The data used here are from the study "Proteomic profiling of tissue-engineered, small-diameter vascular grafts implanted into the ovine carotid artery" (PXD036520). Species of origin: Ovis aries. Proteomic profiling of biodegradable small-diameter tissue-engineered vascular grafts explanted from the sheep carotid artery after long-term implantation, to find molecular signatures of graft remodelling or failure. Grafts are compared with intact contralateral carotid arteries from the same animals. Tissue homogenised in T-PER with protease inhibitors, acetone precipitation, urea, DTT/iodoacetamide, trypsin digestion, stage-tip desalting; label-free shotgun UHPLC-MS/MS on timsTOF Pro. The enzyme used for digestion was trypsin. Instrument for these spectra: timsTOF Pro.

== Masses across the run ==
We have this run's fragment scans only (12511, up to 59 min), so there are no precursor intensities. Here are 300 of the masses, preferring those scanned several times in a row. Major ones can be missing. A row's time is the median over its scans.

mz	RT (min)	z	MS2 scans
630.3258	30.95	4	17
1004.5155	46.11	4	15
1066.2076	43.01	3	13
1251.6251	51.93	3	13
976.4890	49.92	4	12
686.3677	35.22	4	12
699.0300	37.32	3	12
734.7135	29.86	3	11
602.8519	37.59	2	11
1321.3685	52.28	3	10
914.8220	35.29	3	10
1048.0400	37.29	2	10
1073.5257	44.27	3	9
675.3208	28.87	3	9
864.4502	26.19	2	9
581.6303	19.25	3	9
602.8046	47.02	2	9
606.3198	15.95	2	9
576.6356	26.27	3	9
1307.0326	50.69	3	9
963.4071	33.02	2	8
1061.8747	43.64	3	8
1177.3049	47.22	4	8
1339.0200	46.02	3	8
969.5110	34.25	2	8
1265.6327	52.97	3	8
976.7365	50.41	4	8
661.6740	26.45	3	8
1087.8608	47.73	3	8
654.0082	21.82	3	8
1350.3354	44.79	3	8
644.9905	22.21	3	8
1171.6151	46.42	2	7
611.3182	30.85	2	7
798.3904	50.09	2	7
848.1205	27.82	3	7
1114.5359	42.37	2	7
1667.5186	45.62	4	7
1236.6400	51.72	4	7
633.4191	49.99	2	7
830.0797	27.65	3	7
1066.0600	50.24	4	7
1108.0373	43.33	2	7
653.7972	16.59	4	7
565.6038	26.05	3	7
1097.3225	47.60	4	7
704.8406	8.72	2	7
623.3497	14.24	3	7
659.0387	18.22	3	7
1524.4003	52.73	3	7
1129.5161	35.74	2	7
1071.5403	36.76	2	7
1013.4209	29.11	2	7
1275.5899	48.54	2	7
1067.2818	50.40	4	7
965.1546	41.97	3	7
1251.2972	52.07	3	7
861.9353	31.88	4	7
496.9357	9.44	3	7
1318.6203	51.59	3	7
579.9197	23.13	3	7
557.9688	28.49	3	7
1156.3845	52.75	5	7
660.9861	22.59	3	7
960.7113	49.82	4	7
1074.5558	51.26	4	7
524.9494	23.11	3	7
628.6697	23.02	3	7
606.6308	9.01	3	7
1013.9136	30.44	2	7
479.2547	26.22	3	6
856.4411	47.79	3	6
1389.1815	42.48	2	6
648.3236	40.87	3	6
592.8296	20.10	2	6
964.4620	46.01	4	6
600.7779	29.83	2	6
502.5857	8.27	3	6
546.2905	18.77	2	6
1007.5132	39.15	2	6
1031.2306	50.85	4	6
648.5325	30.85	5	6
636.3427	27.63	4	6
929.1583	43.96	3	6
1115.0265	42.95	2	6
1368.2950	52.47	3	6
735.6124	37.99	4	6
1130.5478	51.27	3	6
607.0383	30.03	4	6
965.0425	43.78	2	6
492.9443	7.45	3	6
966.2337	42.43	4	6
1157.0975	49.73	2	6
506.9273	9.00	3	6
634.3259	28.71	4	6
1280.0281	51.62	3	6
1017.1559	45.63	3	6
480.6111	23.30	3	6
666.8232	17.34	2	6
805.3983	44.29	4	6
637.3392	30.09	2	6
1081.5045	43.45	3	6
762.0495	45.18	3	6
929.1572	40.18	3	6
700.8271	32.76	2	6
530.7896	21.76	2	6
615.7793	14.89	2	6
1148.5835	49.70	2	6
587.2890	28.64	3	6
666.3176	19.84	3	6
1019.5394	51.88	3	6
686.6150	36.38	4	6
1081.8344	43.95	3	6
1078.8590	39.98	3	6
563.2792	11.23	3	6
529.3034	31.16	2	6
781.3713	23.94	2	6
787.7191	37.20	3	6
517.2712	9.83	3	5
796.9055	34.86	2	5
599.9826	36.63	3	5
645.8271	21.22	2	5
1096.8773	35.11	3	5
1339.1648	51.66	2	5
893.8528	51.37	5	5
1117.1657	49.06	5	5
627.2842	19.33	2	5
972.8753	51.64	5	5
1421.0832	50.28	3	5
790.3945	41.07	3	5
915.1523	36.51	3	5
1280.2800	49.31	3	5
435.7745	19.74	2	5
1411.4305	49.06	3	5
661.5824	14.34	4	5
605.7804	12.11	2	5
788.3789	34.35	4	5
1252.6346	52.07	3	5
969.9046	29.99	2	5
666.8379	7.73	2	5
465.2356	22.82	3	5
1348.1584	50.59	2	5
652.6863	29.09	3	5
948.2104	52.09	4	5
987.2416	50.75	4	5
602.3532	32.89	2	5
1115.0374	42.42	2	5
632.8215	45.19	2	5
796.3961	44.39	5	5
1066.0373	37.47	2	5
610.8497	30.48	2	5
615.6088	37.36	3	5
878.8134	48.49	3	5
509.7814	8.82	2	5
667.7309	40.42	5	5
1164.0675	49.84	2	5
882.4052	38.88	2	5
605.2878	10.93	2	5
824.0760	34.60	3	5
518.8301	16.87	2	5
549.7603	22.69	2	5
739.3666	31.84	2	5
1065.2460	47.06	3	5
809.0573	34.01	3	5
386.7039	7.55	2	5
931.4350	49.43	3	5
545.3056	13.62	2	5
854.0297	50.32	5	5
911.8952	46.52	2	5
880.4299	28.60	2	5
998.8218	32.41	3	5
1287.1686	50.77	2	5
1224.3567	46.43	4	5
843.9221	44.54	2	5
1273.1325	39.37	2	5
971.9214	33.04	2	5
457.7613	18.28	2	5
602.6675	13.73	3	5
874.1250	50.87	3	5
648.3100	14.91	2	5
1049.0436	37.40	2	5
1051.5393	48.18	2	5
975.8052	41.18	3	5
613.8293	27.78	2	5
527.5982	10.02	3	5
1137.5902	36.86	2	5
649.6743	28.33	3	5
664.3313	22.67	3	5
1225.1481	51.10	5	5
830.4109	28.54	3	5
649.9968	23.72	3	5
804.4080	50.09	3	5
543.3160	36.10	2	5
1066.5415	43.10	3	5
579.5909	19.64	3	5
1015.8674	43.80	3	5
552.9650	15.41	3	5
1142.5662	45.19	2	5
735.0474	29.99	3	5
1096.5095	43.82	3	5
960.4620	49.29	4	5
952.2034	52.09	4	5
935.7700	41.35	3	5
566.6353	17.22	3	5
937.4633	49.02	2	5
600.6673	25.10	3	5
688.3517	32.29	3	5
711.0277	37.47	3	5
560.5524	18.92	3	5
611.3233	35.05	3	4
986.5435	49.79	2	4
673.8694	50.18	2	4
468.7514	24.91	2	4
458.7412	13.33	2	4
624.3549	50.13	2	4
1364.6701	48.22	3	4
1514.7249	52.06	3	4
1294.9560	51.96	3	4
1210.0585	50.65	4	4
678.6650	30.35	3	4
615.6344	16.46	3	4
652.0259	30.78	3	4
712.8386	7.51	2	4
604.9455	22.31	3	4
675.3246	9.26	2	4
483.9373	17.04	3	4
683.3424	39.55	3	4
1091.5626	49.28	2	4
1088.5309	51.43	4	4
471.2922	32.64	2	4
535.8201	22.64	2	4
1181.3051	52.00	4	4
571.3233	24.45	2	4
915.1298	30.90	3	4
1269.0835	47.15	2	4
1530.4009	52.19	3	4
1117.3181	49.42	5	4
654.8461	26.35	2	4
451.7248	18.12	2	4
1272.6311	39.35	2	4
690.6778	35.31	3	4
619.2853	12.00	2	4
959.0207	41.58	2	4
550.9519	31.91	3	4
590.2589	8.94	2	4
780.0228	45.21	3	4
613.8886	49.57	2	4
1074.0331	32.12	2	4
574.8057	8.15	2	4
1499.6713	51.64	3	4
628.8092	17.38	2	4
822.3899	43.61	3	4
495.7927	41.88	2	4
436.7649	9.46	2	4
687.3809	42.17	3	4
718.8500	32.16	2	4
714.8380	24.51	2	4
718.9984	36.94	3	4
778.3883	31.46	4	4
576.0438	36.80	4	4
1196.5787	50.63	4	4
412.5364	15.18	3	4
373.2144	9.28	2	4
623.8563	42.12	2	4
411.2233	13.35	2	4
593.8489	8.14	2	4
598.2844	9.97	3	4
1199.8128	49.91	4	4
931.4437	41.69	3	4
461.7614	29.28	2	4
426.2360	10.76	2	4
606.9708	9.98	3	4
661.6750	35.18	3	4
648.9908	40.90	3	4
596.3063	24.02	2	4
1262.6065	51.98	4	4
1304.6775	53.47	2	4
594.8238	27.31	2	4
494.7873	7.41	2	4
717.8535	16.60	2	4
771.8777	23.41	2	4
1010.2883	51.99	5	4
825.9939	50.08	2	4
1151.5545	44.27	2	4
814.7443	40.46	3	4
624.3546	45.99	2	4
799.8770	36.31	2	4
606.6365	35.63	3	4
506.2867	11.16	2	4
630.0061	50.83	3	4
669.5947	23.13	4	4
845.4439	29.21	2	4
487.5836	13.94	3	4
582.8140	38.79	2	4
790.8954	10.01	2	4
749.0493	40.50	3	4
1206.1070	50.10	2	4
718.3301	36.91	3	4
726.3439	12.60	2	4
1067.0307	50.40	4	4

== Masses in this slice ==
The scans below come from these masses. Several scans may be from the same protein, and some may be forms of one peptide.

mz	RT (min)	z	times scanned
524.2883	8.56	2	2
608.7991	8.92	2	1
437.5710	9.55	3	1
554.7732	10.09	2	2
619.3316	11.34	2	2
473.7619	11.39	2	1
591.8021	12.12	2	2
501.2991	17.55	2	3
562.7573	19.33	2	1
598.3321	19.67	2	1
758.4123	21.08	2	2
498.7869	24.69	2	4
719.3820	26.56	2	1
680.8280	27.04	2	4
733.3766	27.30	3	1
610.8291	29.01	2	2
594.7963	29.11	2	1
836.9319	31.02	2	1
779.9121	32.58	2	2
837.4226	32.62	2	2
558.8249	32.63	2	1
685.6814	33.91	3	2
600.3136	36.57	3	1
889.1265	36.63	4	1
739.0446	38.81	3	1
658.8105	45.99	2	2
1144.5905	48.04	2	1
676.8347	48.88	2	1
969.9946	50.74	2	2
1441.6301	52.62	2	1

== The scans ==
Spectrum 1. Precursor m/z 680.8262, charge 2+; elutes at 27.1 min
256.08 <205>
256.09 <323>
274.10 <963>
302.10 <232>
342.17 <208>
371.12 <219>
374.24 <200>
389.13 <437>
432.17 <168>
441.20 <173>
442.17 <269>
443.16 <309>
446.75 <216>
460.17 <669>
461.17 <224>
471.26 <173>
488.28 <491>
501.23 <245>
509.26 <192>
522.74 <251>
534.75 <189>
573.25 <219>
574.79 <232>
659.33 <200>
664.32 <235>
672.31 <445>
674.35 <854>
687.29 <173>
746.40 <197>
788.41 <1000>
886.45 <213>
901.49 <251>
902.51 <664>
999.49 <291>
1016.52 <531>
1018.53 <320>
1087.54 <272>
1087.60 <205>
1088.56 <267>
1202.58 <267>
What each peak is:
374.24: y3 +NLK
488.28: y4 +N
674.35: y5 +W
788.41: y6 +N
901.49: y7 +L
1016.52: y8 +D
1087.54: y9 +A
1202.58: y10 +D
274.10: b3 +ASD
460.17: b5 +AD
573.25: b6 +L
687.29: b7 +N
471.26: y4-NH3
999.49: y8-NH3
256.09: b3-H2O
432.17: a5
672.31: precursor-NH3 2+
389.13: internal SDAD
Peptide: ASDADLNWNNLK [confident, 99%]
Source protein: Signal recognition particle receptor subunit beta (JEQ12_001804, A0A836AQP3)

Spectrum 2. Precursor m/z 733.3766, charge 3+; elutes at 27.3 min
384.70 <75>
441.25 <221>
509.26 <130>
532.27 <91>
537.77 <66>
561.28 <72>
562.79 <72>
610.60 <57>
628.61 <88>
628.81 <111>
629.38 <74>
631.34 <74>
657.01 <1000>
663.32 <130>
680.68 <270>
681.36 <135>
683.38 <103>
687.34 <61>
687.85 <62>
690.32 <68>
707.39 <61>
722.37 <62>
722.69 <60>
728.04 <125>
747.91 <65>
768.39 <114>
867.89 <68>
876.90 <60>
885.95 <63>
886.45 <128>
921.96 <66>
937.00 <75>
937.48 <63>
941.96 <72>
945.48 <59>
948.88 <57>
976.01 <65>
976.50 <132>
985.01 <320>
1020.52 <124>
What each peak is:
532.27: y5
631.34: y6 +V
768.39: y7 +H
384.70: y7 2+
441.25: y8 2+ +L
562.79: y10 2+ +QD
683.38: y12 2+ +KL
747.91: y13 2+ +E
885.95: y15 2+ +FE
985.01: y17 2+ +PT
657.01: y17 3+
1020.52: y18 2+ +A
680.68: y18 3+
537.77: b10 2+
976.01: y17-H2O 2+
976.50: y17-NH3 2+
886.45: y15 2+ isotope
Peptide: GTAPTFEEKLQDLHVAEGQK [confident, 99%]
Source protein: Myosin light chain kinase, smooth muscle (JEQ12_001429, A0A836AQA7)

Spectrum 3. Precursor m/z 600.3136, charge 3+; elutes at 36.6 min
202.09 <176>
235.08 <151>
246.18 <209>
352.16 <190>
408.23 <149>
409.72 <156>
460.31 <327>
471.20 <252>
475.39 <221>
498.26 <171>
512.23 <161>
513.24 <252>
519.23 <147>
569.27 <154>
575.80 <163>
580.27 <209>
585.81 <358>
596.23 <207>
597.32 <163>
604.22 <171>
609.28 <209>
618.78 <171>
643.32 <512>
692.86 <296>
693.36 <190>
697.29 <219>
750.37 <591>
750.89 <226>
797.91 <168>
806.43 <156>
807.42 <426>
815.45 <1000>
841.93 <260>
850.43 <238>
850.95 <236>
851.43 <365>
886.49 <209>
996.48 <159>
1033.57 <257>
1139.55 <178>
What each peak is: none made
Peptide: unassigned

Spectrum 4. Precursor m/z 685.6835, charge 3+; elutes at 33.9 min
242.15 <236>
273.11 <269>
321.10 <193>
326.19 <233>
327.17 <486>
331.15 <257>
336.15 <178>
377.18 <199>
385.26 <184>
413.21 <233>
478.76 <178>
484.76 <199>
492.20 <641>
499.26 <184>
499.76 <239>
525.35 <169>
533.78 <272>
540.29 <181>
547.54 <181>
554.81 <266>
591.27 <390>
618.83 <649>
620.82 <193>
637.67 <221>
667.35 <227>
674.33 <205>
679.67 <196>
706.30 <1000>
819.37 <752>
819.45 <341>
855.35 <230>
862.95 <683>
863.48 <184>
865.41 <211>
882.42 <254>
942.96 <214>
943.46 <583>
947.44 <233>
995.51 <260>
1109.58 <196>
What each peak is:
377.18: y3 +SRD
492.20: y4 +D
591.27: y5 +V
706.30: y6 +D
819.37: y7 +L
947.44: y8 +Q
819.45: y14 2+
862.95: y15 2+ +S
942.96: y16 2+ +C[+57.0215]
331.15: b3 +GLC[+57.0215]
882.42: b8
995.51: b9 +I
554.81: b10 2+ +L
618.83: b11 2+ +Q
273.11: y2-NH3
865.41: b8-NH3
679.67: precursor-H2O 3+
242.15: internal LQ
Peptide: GLC[+57.0215]SPRPNILQLDVDSRD [confident, 99%]
Source protein: Integrin subunit alpha 7 (ITGA7, A0AC11B7T7)

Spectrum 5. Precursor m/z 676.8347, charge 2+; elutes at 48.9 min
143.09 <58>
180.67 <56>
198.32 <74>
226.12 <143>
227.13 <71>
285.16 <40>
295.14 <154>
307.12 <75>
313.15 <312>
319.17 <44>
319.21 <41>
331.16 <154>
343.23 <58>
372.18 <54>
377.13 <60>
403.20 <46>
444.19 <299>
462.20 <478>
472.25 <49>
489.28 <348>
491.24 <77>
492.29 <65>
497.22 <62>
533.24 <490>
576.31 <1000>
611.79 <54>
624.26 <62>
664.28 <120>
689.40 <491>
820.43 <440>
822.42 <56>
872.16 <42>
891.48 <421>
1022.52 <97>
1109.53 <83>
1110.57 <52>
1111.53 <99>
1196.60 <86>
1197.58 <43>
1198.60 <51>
What each peak is:
319.17: y3 +SGR
489.28: y5 +GL
576.31: y6 +S
689.40: y7 +I
820.43: y8 +M
891.48: y9 +A
1022.52: y10 +M
1109.53: y11 +S
331.16: b3 +[+43.0058]-LSS
462.20: b4 +M
533.24: b5 +A
664.28: b6 +M
472.25: y5-NH3
313.15: b3-H2O
444.19: b4-H2O
403.20: internal AMIS
Peptide: [+43.0058]-LSSMAMISGLSGR [fairly confident, 90%]
Source protein: Myosin light chain kinase, smooth muscle (JEQ12_001429, A0A836AQA7)

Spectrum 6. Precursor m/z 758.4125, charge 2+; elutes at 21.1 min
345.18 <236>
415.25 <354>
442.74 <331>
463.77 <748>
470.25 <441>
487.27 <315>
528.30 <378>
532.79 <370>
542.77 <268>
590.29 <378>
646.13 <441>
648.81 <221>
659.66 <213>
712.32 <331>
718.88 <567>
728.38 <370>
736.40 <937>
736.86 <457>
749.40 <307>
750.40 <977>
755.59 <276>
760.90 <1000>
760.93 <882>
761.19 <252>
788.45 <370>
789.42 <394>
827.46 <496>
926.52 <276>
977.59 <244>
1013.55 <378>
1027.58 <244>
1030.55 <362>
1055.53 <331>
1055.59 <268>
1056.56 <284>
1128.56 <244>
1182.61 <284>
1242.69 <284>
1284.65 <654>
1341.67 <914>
What each peak is:
590.29: y6
345.18: y7 2+ +V
1030.55: y10 +LEV
728.38: b6
827.46: b7 +V
926.52: b8 +V
463.77: b8 2+
1055.59: b9 +E
528.30: b9 2+
1128.56: y11-NH3
1284.65: y12-NH3
1182.61: b11-NH3
749.40: precursor-H2O 2+
Peptide: TIRDLEVVEGSAAR [fairly confident, 90%]
Source protein: Myosin light chain kinase, smooth muscle (JEQ12_001429, A0A836AQA7)

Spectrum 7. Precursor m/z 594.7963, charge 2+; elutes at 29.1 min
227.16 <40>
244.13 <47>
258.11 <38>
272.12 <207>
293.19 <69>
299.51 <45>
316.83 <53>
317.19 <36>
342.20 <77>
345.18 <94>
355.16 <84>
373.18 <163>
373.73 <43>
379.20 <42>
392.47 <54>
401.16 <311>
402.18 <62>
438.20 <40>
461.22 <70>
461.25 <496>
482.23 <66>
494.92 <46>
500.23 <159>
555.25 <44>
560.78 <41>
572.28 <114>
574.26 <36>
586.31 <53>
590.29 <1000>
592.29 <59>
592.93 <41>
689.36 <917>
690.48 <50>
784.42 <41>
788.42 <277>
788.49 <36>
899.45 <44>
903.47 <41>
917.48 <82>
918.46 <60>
Compared with scan 6, the neutral mass is about 327.23 Da lighter. Shared peaks include scan 6's y6 and y7 2+. Moved by the same mass: scan 6's b6 to 401.16 (b3 here), b7 to 500.23 (b4 here).
What each peak is:
317.19: y3 +AAR
461.25: y5 +GS
590.29: y6 +E
689.36: y7 +V
345.18: y7 2+
788.42: y8 +V
917.48: y9 +E
272.12: b2 +[+43.0058]-DL
401.16: b3 +E
500.23: b4 +V
572.28: y6-H2O
899.45: y9-H2O
482.23: b4-H2O
244.13: a2
373.18: a3
Peptide: [+43.0058]-DLEVVEGSAAR [leaning, 80%]
Source protein: Myosin light chain kinase, smooth muscle (JEQ12_001429, A0A836AQA7), if the peptide is right

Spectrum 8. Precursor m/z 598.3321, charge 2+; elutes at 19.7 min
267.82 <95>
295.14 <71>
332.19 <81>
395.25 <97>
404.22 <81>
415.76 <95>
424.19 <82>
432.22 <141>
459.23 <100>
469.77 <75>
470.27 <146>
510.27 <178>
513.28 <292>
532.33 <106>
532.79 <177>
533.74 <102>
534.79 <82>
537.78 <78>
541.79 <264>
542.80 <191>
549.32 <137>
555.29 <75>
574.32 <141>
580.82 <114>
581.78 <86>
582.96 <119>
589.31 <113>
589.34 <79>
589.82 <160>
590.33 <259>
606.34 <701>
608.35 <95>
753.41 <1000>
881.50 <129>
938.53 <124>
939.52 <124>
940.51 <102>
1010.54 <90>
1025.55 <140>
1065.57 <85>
What each peak is:
549.32: y4
606.34: y5 +G
753.41: y6 +F
881.50: y7 +K
938.53: y8 +G
469.77: y8 2+
1025.55: y9 +S
513.28: y9 2+
541.79: y10 2+ +G
590.33: b6
404.22: y3-NH3
589.31: y5-NH3
532.79: y10-H2O 2+
589.34: precursor-H2O 2+
589.82: precursor-NH3 2+
432.22: internal FGQV
Peptide: LGSGKFGQVFR [confident, 99%]
Source protein: Myosin light chain kinase, smooth muscle (JEQ12_001429, A0A836AQA7)

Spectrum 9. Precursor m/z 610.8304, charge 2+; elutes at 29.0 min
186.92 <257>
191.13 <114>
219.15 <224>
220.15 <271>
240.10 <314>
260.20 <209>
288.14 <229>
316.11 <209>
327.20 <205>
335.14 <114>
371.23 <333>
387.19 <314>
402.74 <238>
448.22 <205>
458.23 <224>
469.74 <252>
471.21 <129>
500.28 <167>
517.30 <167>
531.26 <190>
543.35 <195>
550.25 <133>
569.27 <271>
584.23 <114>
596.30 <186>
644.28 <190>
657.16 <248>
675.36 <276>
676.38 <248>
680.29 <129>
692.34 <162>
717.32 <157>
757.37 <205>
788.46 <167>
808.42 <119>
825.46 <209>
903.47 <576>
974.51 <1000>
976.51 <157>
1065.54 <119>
What each peak is:
260.20: y2 +LK
517.30: y4 +QE
675.36: y6 +SA
788.46: y7 +L
903.47: y8 +D
974.51: y9 +A
371.23: y3-H2O
500.28: y4-NH3
219.15: a2
Peptide: VFADLSAQELK [confident, 99%]
Source protein: Amine oxidase (JEQ12_015924, A0A836A5T0)

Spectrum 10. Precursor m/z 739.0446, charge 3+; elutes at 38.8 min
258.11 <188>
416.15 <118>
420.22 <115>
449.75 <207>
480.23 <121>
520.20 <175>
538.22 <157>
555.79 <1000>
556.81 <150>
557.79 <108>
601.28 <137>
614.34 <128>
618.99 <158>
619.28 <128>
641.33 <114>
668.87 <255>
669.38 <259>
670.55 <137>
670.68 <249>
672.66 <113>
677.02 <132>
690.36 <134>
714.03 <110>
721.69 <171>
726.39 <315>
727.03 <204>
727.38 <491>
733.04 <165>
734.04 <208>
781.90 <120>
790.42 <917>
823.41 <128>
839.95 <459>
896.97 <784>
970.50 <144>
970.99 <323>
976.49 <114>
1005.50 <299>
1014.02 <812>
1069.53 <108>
What each peak is:
449.75: y6 2+
555.79: y8 2+ +PD
668.87: y10 2+ +LL
726.39: y11 2+ +D
790.42: y12 2+ +Q
839.95: y13 2+ +V
896.97: y14 2+ +N
970.50: y15 2+ +F
1014.02: y16 2+ +S
781.90: y12-NH3 2+
1005.50: y16-NH3 2+
258.11: b3-H2O
520.20: b5-NH3
619.28: b6-NH3
733.04: precursor-H2O 3+
Peptide: STSFNVQDLLPDREYKFR [confident, 99%]
Source protein: Myosin light chain kinase, smooth muscle (JEQ12_001429, A0A836AQA7)

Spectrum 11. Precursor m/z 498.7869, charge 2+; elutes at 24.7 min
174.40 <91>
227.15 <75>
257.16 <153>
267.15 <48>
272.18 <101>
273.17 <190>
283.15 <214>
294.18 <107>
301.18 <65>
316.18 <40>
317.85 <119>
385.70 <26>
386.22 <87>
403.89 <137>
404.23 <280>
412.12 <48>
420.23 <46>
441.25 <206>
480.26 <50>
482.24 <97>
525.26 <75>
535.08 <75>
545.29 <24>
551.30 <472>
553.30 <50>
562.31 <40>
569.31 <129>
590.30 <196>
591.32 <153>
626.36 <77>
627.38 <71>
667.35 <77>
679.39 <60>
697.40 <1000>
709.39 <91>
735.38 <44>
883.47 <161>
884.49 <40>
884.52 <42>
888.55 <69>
What each peak is:
294.18: y2 +FK
441.25: y3 +F
626.36: y5 +GK
697.40: y6 +A
272.18: a2
257.16: internal AGK
404.23: internal AGKF
480.26: internal GKFF
Peptide: IWAGKFFK [confident, 99%]
Source protein: Myosin light chain kinase, smooth muscle (JEQ12_001429, A0A836AQA7)

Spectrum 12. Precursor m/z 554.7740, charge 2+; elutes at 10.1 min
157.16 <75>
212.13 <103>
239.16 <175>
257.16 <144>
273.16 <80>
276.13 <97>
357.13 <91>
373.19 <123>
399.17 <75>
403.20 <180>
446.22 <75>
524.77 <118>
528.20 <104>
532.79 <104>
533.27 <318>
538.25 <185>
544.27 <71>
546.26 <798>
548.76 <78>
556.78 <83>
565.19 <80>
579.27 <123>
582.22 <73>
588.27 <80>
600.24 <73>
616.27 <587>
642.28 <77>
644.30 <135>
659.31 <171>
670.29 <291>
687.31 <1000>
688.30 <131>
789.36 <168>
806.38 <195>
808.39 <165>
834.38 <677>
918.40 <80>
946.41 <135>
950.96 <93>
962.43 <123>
What each peak is:
808.39: y7
616.27: b5
687.31: b6 +A
834.38: b7 +F
962.43: b8 +Q
446.22: y8-H2O 2+
399.17: b3-NH3
528.20: b4-NH3
670.29: b6-NH3
273.16: a2
588.27: a5
806.38: a7
546.26: precursor-NH3 2+
276.13: internal FQ
Peptide: [+43.0058]-RTDEAAFQK [tentative, 55%]
Source protein: Protein S100 (JEQ12_000901, A0A6P3DZN7), if the peptide is right

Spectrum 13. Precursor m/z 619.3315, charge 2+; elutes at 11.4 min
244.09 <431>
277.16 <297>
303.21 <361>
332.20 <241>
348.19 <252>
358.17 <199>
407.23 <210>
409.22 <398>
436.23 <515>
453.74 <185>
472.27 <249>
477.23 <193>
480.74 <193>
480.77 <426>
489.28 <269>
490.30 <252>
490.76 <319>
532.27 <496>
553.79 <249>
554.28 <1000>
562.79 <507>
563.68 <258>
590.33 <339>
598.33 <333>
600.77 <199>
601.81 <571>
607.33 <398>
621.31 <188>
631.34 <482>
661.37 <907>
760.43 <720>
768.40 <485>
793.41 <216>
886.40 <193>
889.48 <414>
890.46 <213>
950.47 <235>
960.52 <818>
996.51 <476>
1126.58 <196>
Compared with scan 2, the neutral mass is about 960.46 Da lighter. The peaks in common include that scan's y5, y6, y7 and y10 2+.
What each peak is:
332.20: y3 +GQK
532.27: y5 +AE
631.34: y6 +V
768.40: y7 +H
996.51: y9 +DL
562.79: y10 2+ +Q
607.33: b5
453.74: b8 2+ +VAE
553.79: y10-H2O 2+
554.28: y10-NH3 2+
Peptide: LQDLHVAEGQK [fairly confident, 95%]
Source protein: Myosin light chain kinase, smooth muscle (JEQ12_001429, A0A836AQA7)
Probably mixed in: YLAEVATGEKR/2 at m/z 618.83, with b2 277.16, y2 303.21, y6 661.37, y7 760.43, y8 889.48, y9 960.52

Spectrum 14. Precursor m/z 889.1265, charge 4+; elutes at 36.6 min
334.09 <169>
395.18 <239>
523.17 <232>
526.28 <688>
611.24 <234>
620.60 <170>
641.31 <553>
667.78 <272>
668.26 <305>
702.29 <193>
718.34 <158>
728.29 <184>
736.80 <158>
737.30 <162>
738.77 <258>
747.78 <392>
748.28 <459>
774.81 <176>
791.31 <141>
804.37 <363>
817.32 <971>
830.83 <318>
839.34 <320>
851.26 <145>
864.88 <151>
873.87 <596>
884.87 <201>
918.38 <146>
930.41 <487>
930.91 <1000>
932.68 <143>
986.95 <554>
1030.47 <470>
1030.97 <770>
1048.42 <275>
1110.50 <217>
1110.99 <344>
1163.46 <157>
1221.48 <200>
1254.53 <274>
What each peak is:
817.32: y14 2+
873.87: y15 2+ +I
930.41: y16 2+ +I
620.60: y16 3+
986.95: y17 2+ +L
1030.47: y18 2+ +S
1110.50: y19 2+ +C[+57.0215]
526.28: b4
641.31: b5 +D
804.37: b6 +Y
1048.42: b8 +DE
1163.46: b9 +D
667.78: b11 2+ +GN
747.78: b12 2+ +C[+57.0215]
791.31: b13 2+ +S
864.88: y15-H2O 2+
395.18: b3-H2O
738.77: b12-H2O 2+
839.34: b14-NH3 2+
884.87: precursor-NH3 4+
523.17: internal DYDE
748.28: b12 2+ isotope
930.91: y16 2+ isotope
1030.97: y18 2+ isotope
Peptide: HFQIDYDEDGNC[+57.0215]SLIISDVC[+57.0215]GDDDAKYTC[+57.0215]K [fairly confident, 90%]
Source protein: Myosin light chain kinase, smooth muscle (JEQ12_001429, A0A836AQA7)

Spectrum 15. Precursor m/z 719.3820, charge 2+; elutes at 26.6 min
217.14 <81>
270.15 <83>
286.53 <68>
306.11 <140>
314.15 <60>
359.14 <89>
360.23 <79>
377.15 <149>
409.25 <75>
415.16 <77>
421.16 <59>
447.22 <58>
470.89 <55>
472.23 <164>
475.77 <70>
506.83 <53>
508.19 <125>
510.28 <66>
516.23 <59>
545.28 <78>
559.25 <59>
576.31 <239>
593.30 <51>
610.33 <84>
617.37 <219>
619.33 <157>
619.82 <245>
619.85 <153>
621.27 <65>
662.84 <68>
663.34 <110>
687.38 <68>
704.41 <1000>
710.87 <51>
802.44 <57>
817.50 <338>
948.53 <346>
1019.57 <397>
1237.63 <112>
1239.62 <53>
What each peak is:
360.23: y3 +GRK
617.37: y6 +GLS
704.41: y7 +S
817.50: y8 +I
409.25: y8 2+
948.53: y9 +M
1019.57: y10 +A
510.28: y10 2+
1237.63: y12 +SM
619.33: y12 2+
662.84: y13 2+ +S
621.27: b6
687.38: y7-NH3
610.33: y12-H2O 2+
270.15: b3-H2O
472.23: b5-H2O
710.87: precursor-NH3 2+
421.16: internal SMAM
Peptide: LSSMAMISGLSGRK [confident, 99%]
Source protein: Myosin light chain kinase, smooth muscle (JEQ12_001429, A0A836AQA7)

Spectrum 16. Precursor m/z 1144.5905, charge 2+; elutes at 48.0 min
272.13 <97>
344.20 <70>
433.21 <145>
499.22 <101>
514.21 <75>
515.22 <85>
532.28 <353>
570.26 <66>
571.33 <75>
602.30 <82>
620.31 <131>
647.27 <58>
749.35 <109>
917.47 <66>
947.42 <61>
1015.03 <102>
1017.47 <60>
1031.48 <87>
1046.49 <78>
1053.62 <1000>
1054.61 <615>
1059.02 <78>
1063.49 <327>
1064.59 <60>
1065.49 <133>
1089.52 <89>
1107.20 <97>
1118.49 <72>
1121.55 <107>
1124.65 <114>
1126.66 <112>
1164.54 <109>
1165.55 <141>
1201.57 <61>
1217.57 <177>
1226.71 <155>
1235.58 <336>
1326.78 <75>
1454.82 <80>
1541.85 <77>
What each peak is:
1053.62: y10
1124.65: y11 +A
433.21: b4
532.28: b5 +V
1063.49: b10
1164.54: b11 +T
1235.58: b12 +A
1217.57: b12-H2O
Peptide: LGFDVSESEVTAPAPAAC[+57.0215]LILK [tentative, 60%]
Source protein: Phospholysine phosphohistidine inorganic pyrophosphate phosphatase (LHPP, A0AC11EA58), if the peptide is right

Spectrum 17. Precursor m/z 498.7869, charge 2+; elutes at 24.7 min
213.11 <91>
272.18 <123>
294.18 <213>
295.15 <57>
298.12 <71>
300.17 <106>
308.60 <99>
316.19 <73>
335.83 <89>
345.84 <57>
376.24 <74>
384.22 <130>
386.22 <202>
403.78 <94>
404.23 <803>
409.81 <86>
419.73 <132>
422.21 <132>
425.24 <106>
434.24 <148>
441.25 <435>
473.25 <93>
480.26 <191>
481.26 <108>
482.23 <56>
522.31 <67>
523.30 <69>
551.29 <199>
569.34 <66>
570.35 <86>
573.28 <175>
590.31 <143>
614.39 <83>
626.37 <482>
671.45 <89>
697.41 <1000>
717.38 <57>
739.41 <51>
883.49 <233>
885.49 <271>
Same precursor as scan 11 and at about the same time. The peaks in common include that scan's y2, y3, y5 and y6.
What each peak is:
294.18: y2 +FK
441.25: y3 +F
569.34: y4 +K
626.37: y5 +G
697.41: y6 +A
883.49: y7 +W
300.17: b2 +IW
272.18: a2
404.23: internal AGKF
480.26: internal GKFF
Peptide: IWAGKFFK [confident, 99%]
Source protein: Myosin light chain kinase, smooth muscle (JEQ12_001429, A0A836AQA7)

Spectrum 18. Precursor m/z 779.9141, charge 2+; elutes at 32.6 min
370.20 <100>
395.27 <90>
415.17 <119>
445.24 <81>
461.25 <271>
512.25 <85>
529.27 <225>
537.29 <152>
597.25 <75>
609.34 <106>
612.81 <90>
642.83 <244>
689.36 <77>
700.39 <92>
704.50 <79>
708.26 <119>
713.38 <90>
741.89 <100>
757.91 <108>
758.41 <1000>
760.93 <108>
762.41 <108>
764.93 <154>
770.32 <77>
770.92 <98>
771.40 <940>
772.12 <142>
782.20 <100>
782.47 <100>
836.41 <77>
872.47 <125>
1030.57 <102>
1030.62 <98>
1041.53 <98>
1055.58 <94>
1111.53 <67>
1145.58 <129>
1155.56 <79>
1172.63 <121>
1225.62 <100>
What each peak is:
461.25: y5
689.36: y7 +VE
1030.57: y10 +LEV
1145.58: y11 +D
529.27: b4
771.40: b6 +LE
642.83: y12-NH3 2+
512.25: b4-NH3
1225.62: b11-NH3
612.81: b11-H2O 2+
770.92: precursor-H2O 2+
Peptide: [+43.0058]-TIRDLEVVEGSAAR [tentative, 40%]
Source protein: Myosin light chain kinase, smooth muscle (JEQ12_001429, A0A836AQA7), if the peptide is right

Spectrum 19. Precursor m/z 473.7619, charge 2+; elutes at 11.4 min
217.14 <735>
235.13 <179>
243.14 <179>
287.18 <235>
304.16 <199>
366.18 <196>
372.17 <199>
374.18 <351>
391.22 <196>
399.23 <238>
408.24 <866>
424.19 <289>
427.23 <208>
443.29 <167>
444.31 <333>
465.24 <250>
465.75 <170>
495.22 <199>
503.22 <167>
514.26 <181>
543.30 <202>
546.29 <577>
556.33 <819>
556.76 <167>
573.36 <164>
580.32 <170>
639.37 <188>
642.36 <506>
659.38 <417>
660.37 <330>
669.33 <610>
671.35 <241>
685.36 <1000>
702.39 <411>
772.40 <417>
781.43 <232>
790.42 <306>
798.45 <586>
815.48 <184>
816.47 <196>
What each peak is:
444.31: y3 +IRR
573.36: y4 +E
287.18: y4 2+
702.39: y5 +E
815.48: y6 +L
408.24: y6 2+
374.18: b3 +MLE
503.22: b4 +E
772.40: b6 +IR
556.33: y4-NH3
685.36: y5-NH3
798.45: y6-NH3
217.14: a2
465.24: precursor-NH3 2+
Peptide: MLEEIRR [confident, 98%]
Source protein: Laminin subunit alpha-4 (LAMA4, A0A6P3TGC1)

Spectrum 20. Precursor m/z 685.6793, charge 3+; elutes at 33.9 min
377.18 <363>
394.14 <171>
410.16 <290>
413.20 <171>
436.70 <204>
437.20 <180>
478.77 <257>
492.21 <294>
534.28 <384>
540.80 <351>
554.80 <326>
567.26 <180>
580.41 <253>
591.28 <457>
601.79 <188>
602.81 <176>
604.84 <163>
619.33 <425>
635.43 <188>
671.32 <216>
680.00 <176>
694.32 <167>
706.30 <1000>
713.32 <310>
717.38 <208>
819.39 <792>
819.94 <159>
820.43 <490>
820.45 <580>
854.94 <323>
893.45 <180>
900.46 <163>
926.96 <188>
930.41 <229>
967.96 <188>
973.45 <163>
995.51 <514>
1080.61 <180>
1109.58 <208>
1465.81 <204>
The same precursor as scan 4 and at about the same time. Shared peaks include that scan's b9, b10 2+, y3, y4, y5, y6 and y7.
What each peak is:
377.18: y3 +SRD
492.21: y4 +D
591.28: y5 +V
706.30: y6 +D
819.39: y7 +L
671.32: b6
995.51: b9 +PNI
554.80: b10 2+ +L
930.41: y8-NH3
680.00: precursor-NH3 3+
Peptide: GLC[+57.0215]SPRPNILQLDVDSRD [fairly confident, 90%]
Source protein: Integrin subunit alpha 7 (ITGA7, A0AC11B7T7)

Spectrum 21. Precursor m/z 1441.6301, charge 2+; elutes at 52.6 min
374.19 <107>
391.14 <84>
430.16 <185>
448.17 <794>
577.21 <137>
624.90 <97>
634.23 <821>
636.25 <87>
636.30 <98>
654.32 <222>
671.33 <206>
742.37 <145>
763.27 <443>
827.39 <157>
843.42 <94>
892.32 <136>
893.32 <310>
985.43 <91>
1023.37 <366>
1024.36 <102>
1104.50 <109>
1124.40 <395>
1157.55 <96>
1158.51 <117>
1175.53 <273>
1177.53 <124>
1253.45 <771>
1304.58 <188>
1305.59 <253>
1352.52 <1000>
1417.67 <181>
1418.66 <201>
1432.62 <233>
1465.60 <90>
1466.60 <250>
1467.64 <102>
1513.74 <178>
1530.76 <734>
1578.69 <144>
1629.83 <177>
What each peak is:
448.17: y5
577.21: y6 +E
634.23: y7 +G
763.27: y8 +E
892.32: y9 +E
1023.37: y10 +M
1124.40: y11 +T
1253.45: y12 +E
1352.52: y13 +V
1465.60: y14 +I
1578.69: y15 +L
671.33: b7
742.37: b8 +A
843.42: b9 +T
1104.50: b11 +C[+57.0215]T
1175.53: b12 +A
1304.58: b13 +E
1417.67: b14 +L
1530.76: b15 +I
1629.83: b16 +V
430.16: y5-H2O
654.32: b7-NH3
985.43: b10-H2O
1157.55: b12-H2O
1158.51: b12-NH3
1513.74: b15-NH3
1432.62: precursor-H2O 2+
1305.59: b13 isotope
Peptide: AVNSLGEATC[+57.0215]TAELIVETMEEGEGEGGE [confident, 99%]
Source protein: Myosin light chain kinase, smooth muscle (JEQ12_001429, A0A836AQA7)

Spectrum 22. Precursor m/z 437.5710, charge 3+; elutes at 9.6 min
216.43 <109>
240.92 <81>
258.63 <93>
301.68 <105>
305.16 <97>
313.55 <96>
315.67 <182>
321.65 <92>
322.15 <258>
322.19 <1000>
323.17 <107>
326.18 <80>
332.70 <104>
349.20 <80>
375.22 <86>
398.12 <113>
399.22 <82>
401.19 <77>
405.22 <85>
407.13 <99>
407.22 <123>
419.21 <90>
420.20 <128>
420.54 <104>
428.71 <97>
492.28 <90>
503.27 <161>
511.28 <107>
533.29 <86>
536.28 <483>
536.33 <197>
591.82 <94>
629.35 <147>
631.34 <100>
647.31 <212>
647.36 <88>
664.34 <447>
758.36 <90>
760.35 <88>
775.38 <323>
What each peak is:
322.19: y2 +FR
536.28: y4 +VD
664.34: y5 +Q
647.36: b6
305.16: y2-NH3
647.31: y5-NH3
775.38: y6-NH3
405.22: b4-NH3
629.35: b6-H2O
315.67: b6-NH3 2+
420.20: internal HGPQ
Peptide: KVHGPQQVDFR [fairly confident, 90%]
Source protein: Myosin light chain kinase, smooth muscle (JEQ12_001429, A0A836AQA7)

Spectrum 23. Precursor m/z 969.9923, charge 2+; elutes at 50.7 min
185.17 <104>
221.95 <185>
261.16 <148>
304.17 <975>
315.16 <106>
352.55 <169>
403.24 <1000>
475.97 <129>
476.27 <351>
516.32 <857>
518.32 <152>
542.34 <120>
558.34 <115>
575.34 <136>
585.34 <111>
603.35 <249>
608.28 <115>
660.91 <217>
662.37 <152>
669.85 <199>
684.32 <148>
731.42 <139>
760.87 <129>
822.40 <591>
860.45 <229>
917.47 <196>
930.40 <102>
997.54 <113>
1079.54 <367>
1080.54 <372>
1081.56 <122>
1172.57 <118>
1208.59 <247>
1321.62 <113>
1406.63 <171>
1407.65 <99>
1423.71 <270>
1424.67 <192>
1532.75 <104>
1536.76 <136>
What each peak is:
476.27: y4
575.34: y5 +V
662.37: y6 +S
822.40: y7 +C[+57.0215]
1079.54: y10 +GSL
1208.59: y11 +E
1536.76: y14 +LSQ
304.17: b2 +[+43.0058]-FI
403.24: b3 +V
516.32: b4 +L
603.35: b5 +S
731.42: b6 +Q
860.45: b7 +E
917.47: b8 +G
585.34: b5-H2O
1532.75: b14-H2O
Peptide: [+43.0058]-FIVLSQEGSLC[+57.0215]SVSIEK [fairly confident, 90%]
Source protein: Myosin light chain kinase, smooth muscle (JEQ12_001429, A0A836AQA7)

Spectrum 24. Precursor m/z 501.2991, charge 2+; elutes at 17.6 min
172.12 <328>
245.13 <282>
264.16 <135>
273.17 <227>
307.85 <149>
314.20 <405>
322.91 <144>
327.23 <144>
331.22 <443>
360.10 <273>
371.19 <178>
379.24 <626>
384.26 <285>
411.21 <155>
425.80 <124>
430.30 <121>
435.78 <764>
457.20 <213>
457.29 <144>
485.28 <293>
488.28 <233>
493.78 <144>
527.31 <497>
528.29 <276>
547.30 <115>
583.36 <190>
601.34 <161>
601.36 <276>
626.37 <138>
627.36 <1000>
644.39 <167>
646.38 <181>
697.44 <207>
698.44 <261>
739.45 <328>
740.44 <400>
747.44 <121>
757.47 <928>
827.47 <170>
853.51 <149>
What each peak is:
331.22: y2 +RR
644.39: y5 +VVD
757.47: y6 +L
379.24: y6 2+
435.78: y7 2+ +I
245.13: b2 +MI
457.29: b4 +LV
827.47: b7 +VDR
314.20: y2-NH3
527.31: y4-H2O
528.29: y4-NH3
264.16: y4-H2O 2+
626.37: y5-H2O
627.36: y5-NH3
739.45: y6-H2O
740.44: y6-NH3
853.51: y7-NH3
Peptide: MILVVDRR [confident, 99%]
Source protein: Laminin subunit alpha-4 (LAMA4, A0A6P3TGC1)

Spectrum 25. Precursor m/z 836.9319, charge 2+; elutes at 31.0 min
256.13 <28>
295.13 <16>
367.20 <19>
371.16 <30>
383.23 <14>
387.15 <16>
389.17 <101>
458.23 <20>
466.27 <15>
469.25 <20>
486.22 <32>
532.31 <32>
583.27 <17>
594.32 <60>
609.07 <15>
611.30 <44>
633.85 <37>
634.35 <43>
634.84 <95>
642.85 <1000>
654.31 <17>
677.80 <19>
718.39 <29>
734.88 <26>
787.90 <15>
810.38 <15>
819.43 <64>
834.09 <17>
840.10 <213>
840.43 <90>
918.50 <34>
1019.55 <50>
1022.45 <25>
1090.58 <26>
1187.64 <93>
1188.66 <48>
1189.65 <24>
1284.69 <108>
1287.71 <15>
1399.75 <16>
What each peak is:
532.31: y5
718.39: y6 +W
819.43: y7 +T
918.50: y8 +V
1019.55: y9 +T
1090.58: y10 +A
1187.64: y11 +P
594.32: y11 2+
1284.69: y12 +P
642.85: y12 2+
389.17: b4
486.22: b5 +P
583.27: b6 +P
654.31: b7 +A
633.85: y12-H2O 2+
734.88: y14-H2O 2+
256.13: b3-H2O
371.16: b4-H2O
367.20: internal PPAT
634.35: y12-H2O 2+ isotope
Peptide: VSSDPPATVTWTLNGK [confident, 99%]
Source protein: Myosin light chain kinase, smooth muscle (JEQ12_001429, A0A836AQA7)

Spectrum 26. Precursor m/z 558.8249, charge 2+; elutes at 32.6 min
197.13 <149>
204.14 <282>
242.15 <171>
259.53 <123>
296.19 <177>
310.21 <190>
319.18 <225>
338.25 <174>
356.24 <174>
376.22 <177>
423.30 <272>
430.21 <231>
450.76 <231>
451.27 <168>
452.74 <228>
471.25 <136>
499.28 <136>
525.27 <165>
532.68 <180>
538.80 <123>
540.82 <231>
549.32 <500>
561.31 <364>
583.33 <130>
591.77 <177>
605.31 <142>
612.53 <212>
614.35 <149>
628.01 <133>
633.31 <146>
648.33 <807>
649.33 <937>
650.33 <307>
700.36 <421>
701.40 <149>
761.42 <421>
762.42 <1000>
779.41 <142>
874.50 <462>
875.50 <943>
What each peak is:
204.14: y2 +GK
376.22: y4 +TA
649.33: y6 +C[+57.0215]L
762.42: y7 +L
875.50: y8 +L
242.15: b3 +AAV
Peptide: AAVLLC[+57.0215]LTAGK [fairly confident, 90%]
Source protein: Dihydrodiol dehydrogenase (DHDH, A0AC11C638)
Probably mixed in: QLLLSLEGSR/2 at m/z 558.32, with y3 319.18, y5 561.31, y6 648.33, y7 761.42

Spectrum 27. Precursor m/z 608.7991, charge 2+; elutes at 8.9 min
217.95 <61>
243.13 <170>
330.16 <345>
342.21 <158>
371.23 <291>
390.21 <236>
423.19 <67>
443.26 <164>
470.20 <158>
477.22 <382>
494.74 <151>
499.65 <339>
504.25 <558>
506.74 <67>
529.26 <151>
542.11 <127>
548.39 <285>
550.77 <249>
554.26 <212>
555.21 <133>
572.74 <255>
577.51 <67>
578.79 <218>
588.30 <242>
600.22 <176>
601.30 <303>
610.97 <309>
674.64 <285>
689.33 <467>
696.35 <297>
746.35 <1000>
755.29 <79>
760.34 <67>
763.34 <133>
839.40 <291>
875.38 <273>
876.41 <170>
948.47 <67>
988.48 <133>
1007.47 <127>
What each peak is:
504.25: y5
689.33: y7 +GQ
746.35: y8 +G
875.38: y9 +E
988.48: y10 +L
494.74: y10 2+
342.21: b3 +VEL
839.40: b9-H2O
Peptide: VELEGGQGSGQR [fairly confident, 90%]
Source protein: Integrin subunit alpha 7 (ITGA7, A0AC11B7T7)

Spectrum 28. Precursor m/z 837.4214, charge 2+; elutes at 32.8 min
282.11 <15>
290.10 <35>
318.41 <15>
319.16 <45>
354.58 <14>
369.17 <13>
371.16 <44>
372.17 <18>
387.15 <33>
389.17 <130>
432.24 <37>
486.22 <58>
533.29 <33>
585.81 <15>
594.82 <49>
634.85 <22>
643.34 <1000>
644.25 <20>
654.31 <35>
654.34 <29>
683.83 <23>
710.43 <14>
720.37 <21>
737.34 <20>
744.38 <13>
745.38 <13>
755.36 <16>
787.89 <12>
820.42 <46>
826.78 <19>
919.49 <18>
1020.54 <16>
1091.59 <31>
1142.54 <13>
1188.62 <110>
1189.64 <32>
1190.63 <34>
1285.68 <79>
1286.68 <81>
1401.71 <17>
Relative to scan 25, the neutral mass is about 0.98 Da heavier. Shared peaks include scan 25's b4, b5 and b7. Shifted by that mass: that scan's y5 to 533.29, y7 to 820.42, y8 to 919.49, y9 to 1020.54, y11 to 1188.62.
What each peak is:
319.16: y3 +N[+0.9840]GK
432.24: y4 +L
533.29: y5 +T
820.42: y7 +TW
919.49: y8 +V
1020.54: y9 +T
1091.59: y10 +A
1188.62: y11 +P
594.82: y11 2+
1285.68: y12 +P
643.34: y12 2+
744.38: y14 2+ +SD
787.89: y15 2+ +S
389.17: b4
486.22: b5 +P
654.31: b7 +PA
755.36: b8 +T
585.81: y11-H2O 2+
371.16: b4-H2O
737.34: b8-H2O
290.10: internal SSD
387.15: internal SSDP
1286.68: y12 isotope
Peptide: VSSDPPATVTWTLN[+0.9840]GK [fairly confident, 95%]
Source protein: Myosin light chain kinase, smooth muscle (JEQ12_001429, A0A836AQA7)

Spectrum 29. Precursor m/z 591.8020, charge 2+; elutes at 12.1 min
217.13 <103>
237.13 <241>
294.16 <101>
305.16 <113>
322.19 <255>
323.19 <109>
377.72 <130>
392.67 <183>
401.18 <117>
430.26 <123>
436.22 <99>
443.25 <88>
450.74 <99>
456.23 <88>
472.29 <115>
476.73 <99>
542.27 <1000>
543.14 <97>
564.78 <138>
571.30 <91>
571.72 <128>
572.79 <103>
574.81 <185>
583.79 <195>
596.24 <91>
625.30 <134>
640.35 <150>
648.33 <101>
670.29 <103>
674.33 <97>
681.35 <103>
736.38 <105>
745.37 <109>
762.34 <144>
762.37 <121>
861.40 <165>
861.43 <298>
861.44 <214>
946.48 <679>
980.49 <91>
What each peak is:
322.19: y2 +FR
946.48: y8
542.27: y9 2+ +H
237.13: b2 +VH
294.16: b3 +G
861.43: b8
305.16: y2-NH3
436.22: y7-H2O 2+
Peptide: VHGPQQVDFR [fairly confident, 90%]
Source protein: Myosin light chain kinase, smooth muscle (JEQ12_001429, A0A836AQA7)

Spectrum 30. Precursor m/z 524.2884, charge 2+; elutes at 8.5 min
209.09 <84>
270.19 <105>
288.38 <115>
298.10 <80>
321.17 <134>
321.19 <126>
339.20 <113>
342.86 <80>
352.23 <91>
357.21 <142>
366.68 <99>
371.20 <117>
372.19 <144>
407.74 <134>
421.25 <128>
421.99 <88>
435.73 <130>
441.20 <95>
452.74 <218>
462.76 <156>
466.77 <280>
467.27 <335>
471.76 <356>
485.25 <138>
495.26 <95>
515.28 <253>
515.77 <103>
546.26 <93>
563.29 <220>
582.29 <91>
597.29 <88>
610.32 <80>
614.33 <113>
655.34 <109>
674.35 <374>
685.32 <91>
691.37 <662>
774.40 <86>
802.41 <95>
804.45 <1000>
What each peak is:
321.17: y3 +SSK
563.29: y5 +EI
691.37: y6 +Q
804.45: y7 +I
466.77: y8 2+ +K
357.21: b3 +DKI
674.35: y6-NH3
339.20: b3-H2O
597.29: b5-NH3
515.28: precursor-H2O 2+
515.77: precursor-NH3 2+
Peptide: DKIQEISSK [confident, 99%]
Source protein: Laminin subunit alpha-4 (LAMA4, A0A6P3TGC1)

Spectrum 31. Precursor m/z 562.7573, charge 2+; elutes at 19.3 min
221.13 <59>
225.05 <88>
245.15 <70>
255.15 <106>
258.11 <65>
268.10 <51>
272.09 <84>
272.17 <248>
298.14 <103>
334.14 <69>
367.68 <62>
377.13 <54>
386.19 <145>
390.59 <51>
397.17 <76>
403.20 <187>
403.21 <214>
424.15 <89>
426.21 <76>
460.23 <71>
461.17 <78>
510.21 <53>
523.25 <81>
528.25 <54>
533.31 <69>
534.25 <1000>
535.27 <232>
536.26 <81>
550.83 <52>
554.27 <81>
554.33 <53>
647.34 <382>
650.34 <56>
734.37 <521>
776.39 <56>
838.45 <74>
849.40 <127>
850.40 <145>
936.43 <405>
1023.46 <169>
What each peak is:
272.17: y2 +PR
403.21: y3 +M
534.25: y4 +M
647.34: y5 +L
734.37: y6 +S
367.68: y6 2+
849.40: y7 +D
936.43: y8 +S
1023.46: y9 +S
255.15: y2-NH3
386.19: y3-NH3
258.11: b3-H2O
377.13: internal SSDS
Peptide: TSSDSLMMPR [confident, 99%]
Source protein: Laminin subunit alpha-4 (LAMA4, A0A6P3TGC1)

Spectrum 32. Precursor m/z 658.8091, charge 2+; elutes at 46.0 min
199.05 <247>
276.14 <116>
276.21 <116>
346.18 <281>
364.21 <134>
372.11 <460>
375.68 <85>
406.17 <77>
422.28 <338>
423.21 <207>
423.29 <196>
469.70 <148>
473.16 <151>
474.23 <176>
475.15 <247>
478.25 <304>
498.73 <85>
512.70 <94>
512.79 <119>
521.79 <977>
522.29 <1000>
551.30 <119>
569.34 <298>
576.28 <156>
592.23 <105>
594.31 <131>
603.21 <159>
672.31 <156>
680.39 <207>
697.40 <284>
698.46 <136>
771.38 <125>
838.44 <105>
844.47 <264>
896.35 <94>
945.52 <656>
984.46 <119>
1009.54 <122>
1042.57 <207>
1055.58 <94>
What each peak is:
422.28: y3 +FKK
569.34: y4 +F
697.40: y5 +Q
844.47: y6 +F
945.52: y7 +T
1042.57: y8 +P
521.79: y8 2+
372.11: b3 +C[+39.9949]MP
473.16: b4 +T
512.79: y8-H2O 2+
276.14: internal FQ
346.18: internal PTF
474.23: internal PTFQ
551.30: internal QFFK
522.29: y8 2+ isotope
Peptide: C[+39.9949]MPTFQFFKK [leaning, 75%]
Source protein: Thioredoxin (TXN, P50413), if the peptide is right

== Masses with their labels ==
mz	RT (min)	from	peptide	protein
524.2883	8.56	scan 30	DKIQEISSK	LAMA4
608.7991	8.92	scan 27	VELEGGQGSGQR	ITGA7
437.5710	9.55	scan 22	KVHGPQQVDFR	Myosin light chain kinase, smooth muscle (A0A836AQA7)
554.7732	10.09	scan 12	[+43.0058]-RTDEAAFQK (uncertain)	Protein S100 (A0A6P3DZN7), if the peptide is right
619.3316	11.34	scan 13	LQDLHVAEGQK	Myosin light chain kinase, smooth muscle (A0A836AQA7)
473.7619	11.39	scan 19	MLEEIRR	LAMA4
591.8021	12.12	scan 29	VHGPQQVDFR	Myosin light chain kinase, smooth muscle (A0A836AQA7)
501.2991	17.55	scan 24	MILVVDRR	LAMA4
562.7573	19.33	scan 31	TSSDSLMMPR	LAMA4
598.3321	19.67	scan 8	LGSGKFGQVFR	Myosin light chain kinase, smooth muscle (A0A836AQA7)
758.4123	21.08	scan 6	TIRDLEVVEGSAAR	Myosin light chain kinase, smooth muscle (A0A836AQA7)
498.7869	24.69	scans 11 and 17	IWAGKFFK	Myosin light chain kinase, smooth muscle (A0A836AQA7)
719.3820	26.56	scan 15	LSSMAMISGLSGRK	Myosin light chain kinase, smooth muscle (A0A836AQA7)
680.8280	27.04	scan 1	ASDADLNWNNLK	Signal recognition particle receptor subunit beta (A0A836AQP3)
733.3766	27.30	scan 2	GTAPTFEEKLQDLHVAEGQK	Myosin light chain kinase, smooth muscle (A0A836AQA7)
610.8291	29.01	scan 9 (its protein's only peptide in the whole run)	VFADLSAQELK	Amine oxidase (A0A836A5T0) (rests on one peptide)
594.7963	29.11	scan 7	[+43.0058]-DLEVVEGSAAR (uncertain)	Myosin light chain kinase, smooth muscle (A0A836AQA7), if the peptide is right
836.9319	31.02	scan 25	VSSDPPATVTWTLNGK	Myosin light chain kinase, smooth muscle (A0A836AQA7)
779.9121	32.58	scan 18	[+43.0058]-TIRDLEVVEGSAAR (only a guess)	Myosin light chain kinase, smooth muscle (A0A836AQA7), if the peptide is right
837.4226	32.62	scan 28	VSSDPPATVTWTLN[+0.9840]GK	Myosin light chain kinase, smooth muscle (A0A836AQA7)
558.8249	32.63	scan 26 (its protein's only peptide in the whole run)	AAVLLC[+57.0215]LTAGK	DHDH (rests on one peptide)
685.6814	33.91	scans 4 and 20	GLC[+57.0215]SPRPNILQLDVDSRD	ITGA7
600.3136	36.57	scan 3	unlabelled	-
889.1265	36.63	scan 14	HFQIDYDEDGNC[+57.0215]SLIISDVC[+57.0215]GDDDAKYTC[+57.0215]K	Myosin light chain kinase, smooth muscle (A0A836AQA7)
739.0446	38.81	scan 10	STSFNVQDLLPDREYKFR	Myosin light chain kinase, smooth muscle (A0A836AQA7)
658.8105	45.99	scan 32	C[+39.9949]MPTFQFFKK (uncertain)	TXN, if the peptide is right
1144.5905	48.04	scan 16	LGFDVSESEVTAPAPAAC[+57.0215]LILK (uncertain)	LHPP, if the peptide is right
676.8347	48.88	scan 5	[+43.0058]-LSSMAMISGLSGR	Myosin light chain kinase, smooth muscle (A0A836AQA7)
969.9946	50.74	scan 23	[+43.0058]-FIVLSQEGSLC[+57.0215]SVSIEK	Myosin light chain kinase, smooth muscle (A0A836AQA7)
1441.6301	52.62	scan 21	AVNSLGEATC[+57.0215]TAELIVETMEEGEGEGGE	Myosin light chain kinase, smooth muscle (A0A836AQA7)

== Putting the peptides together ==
- Scans 2, 5, 6, 8, 10, 11, 13, 14, 15, 17, 21, 22, 23, 25, 28 and 29: 14 peptides of Myosin light chain kinase, smooth muscle (JEQ12_001429, A0A836AQA7). These scans cover residues 1019-1029, 1338-1357, 1364-1379, 1386-1402, 1631-1648, 1716-1726, 1735-1742, 2004-2017, 2060-2073 and 2100-2157 of its 2162 residues. Scans 7 and 18 may belong here too.
- Scans 4, 20 and 27: 2 peptides of Integrin subunit alpha 7 (ITGA7, A0AC11B7T7). These scans cover residues 885-914 of its 1122 residues.
- Scans 19, 24, 30 and 31: 4 peptides of Laminin subunit alpha-4 (LAMA4, A0A6P3TGC1). These scans cover residues 393-401, 426-432, 536-545 and 1150-1157 of its 1824 residues.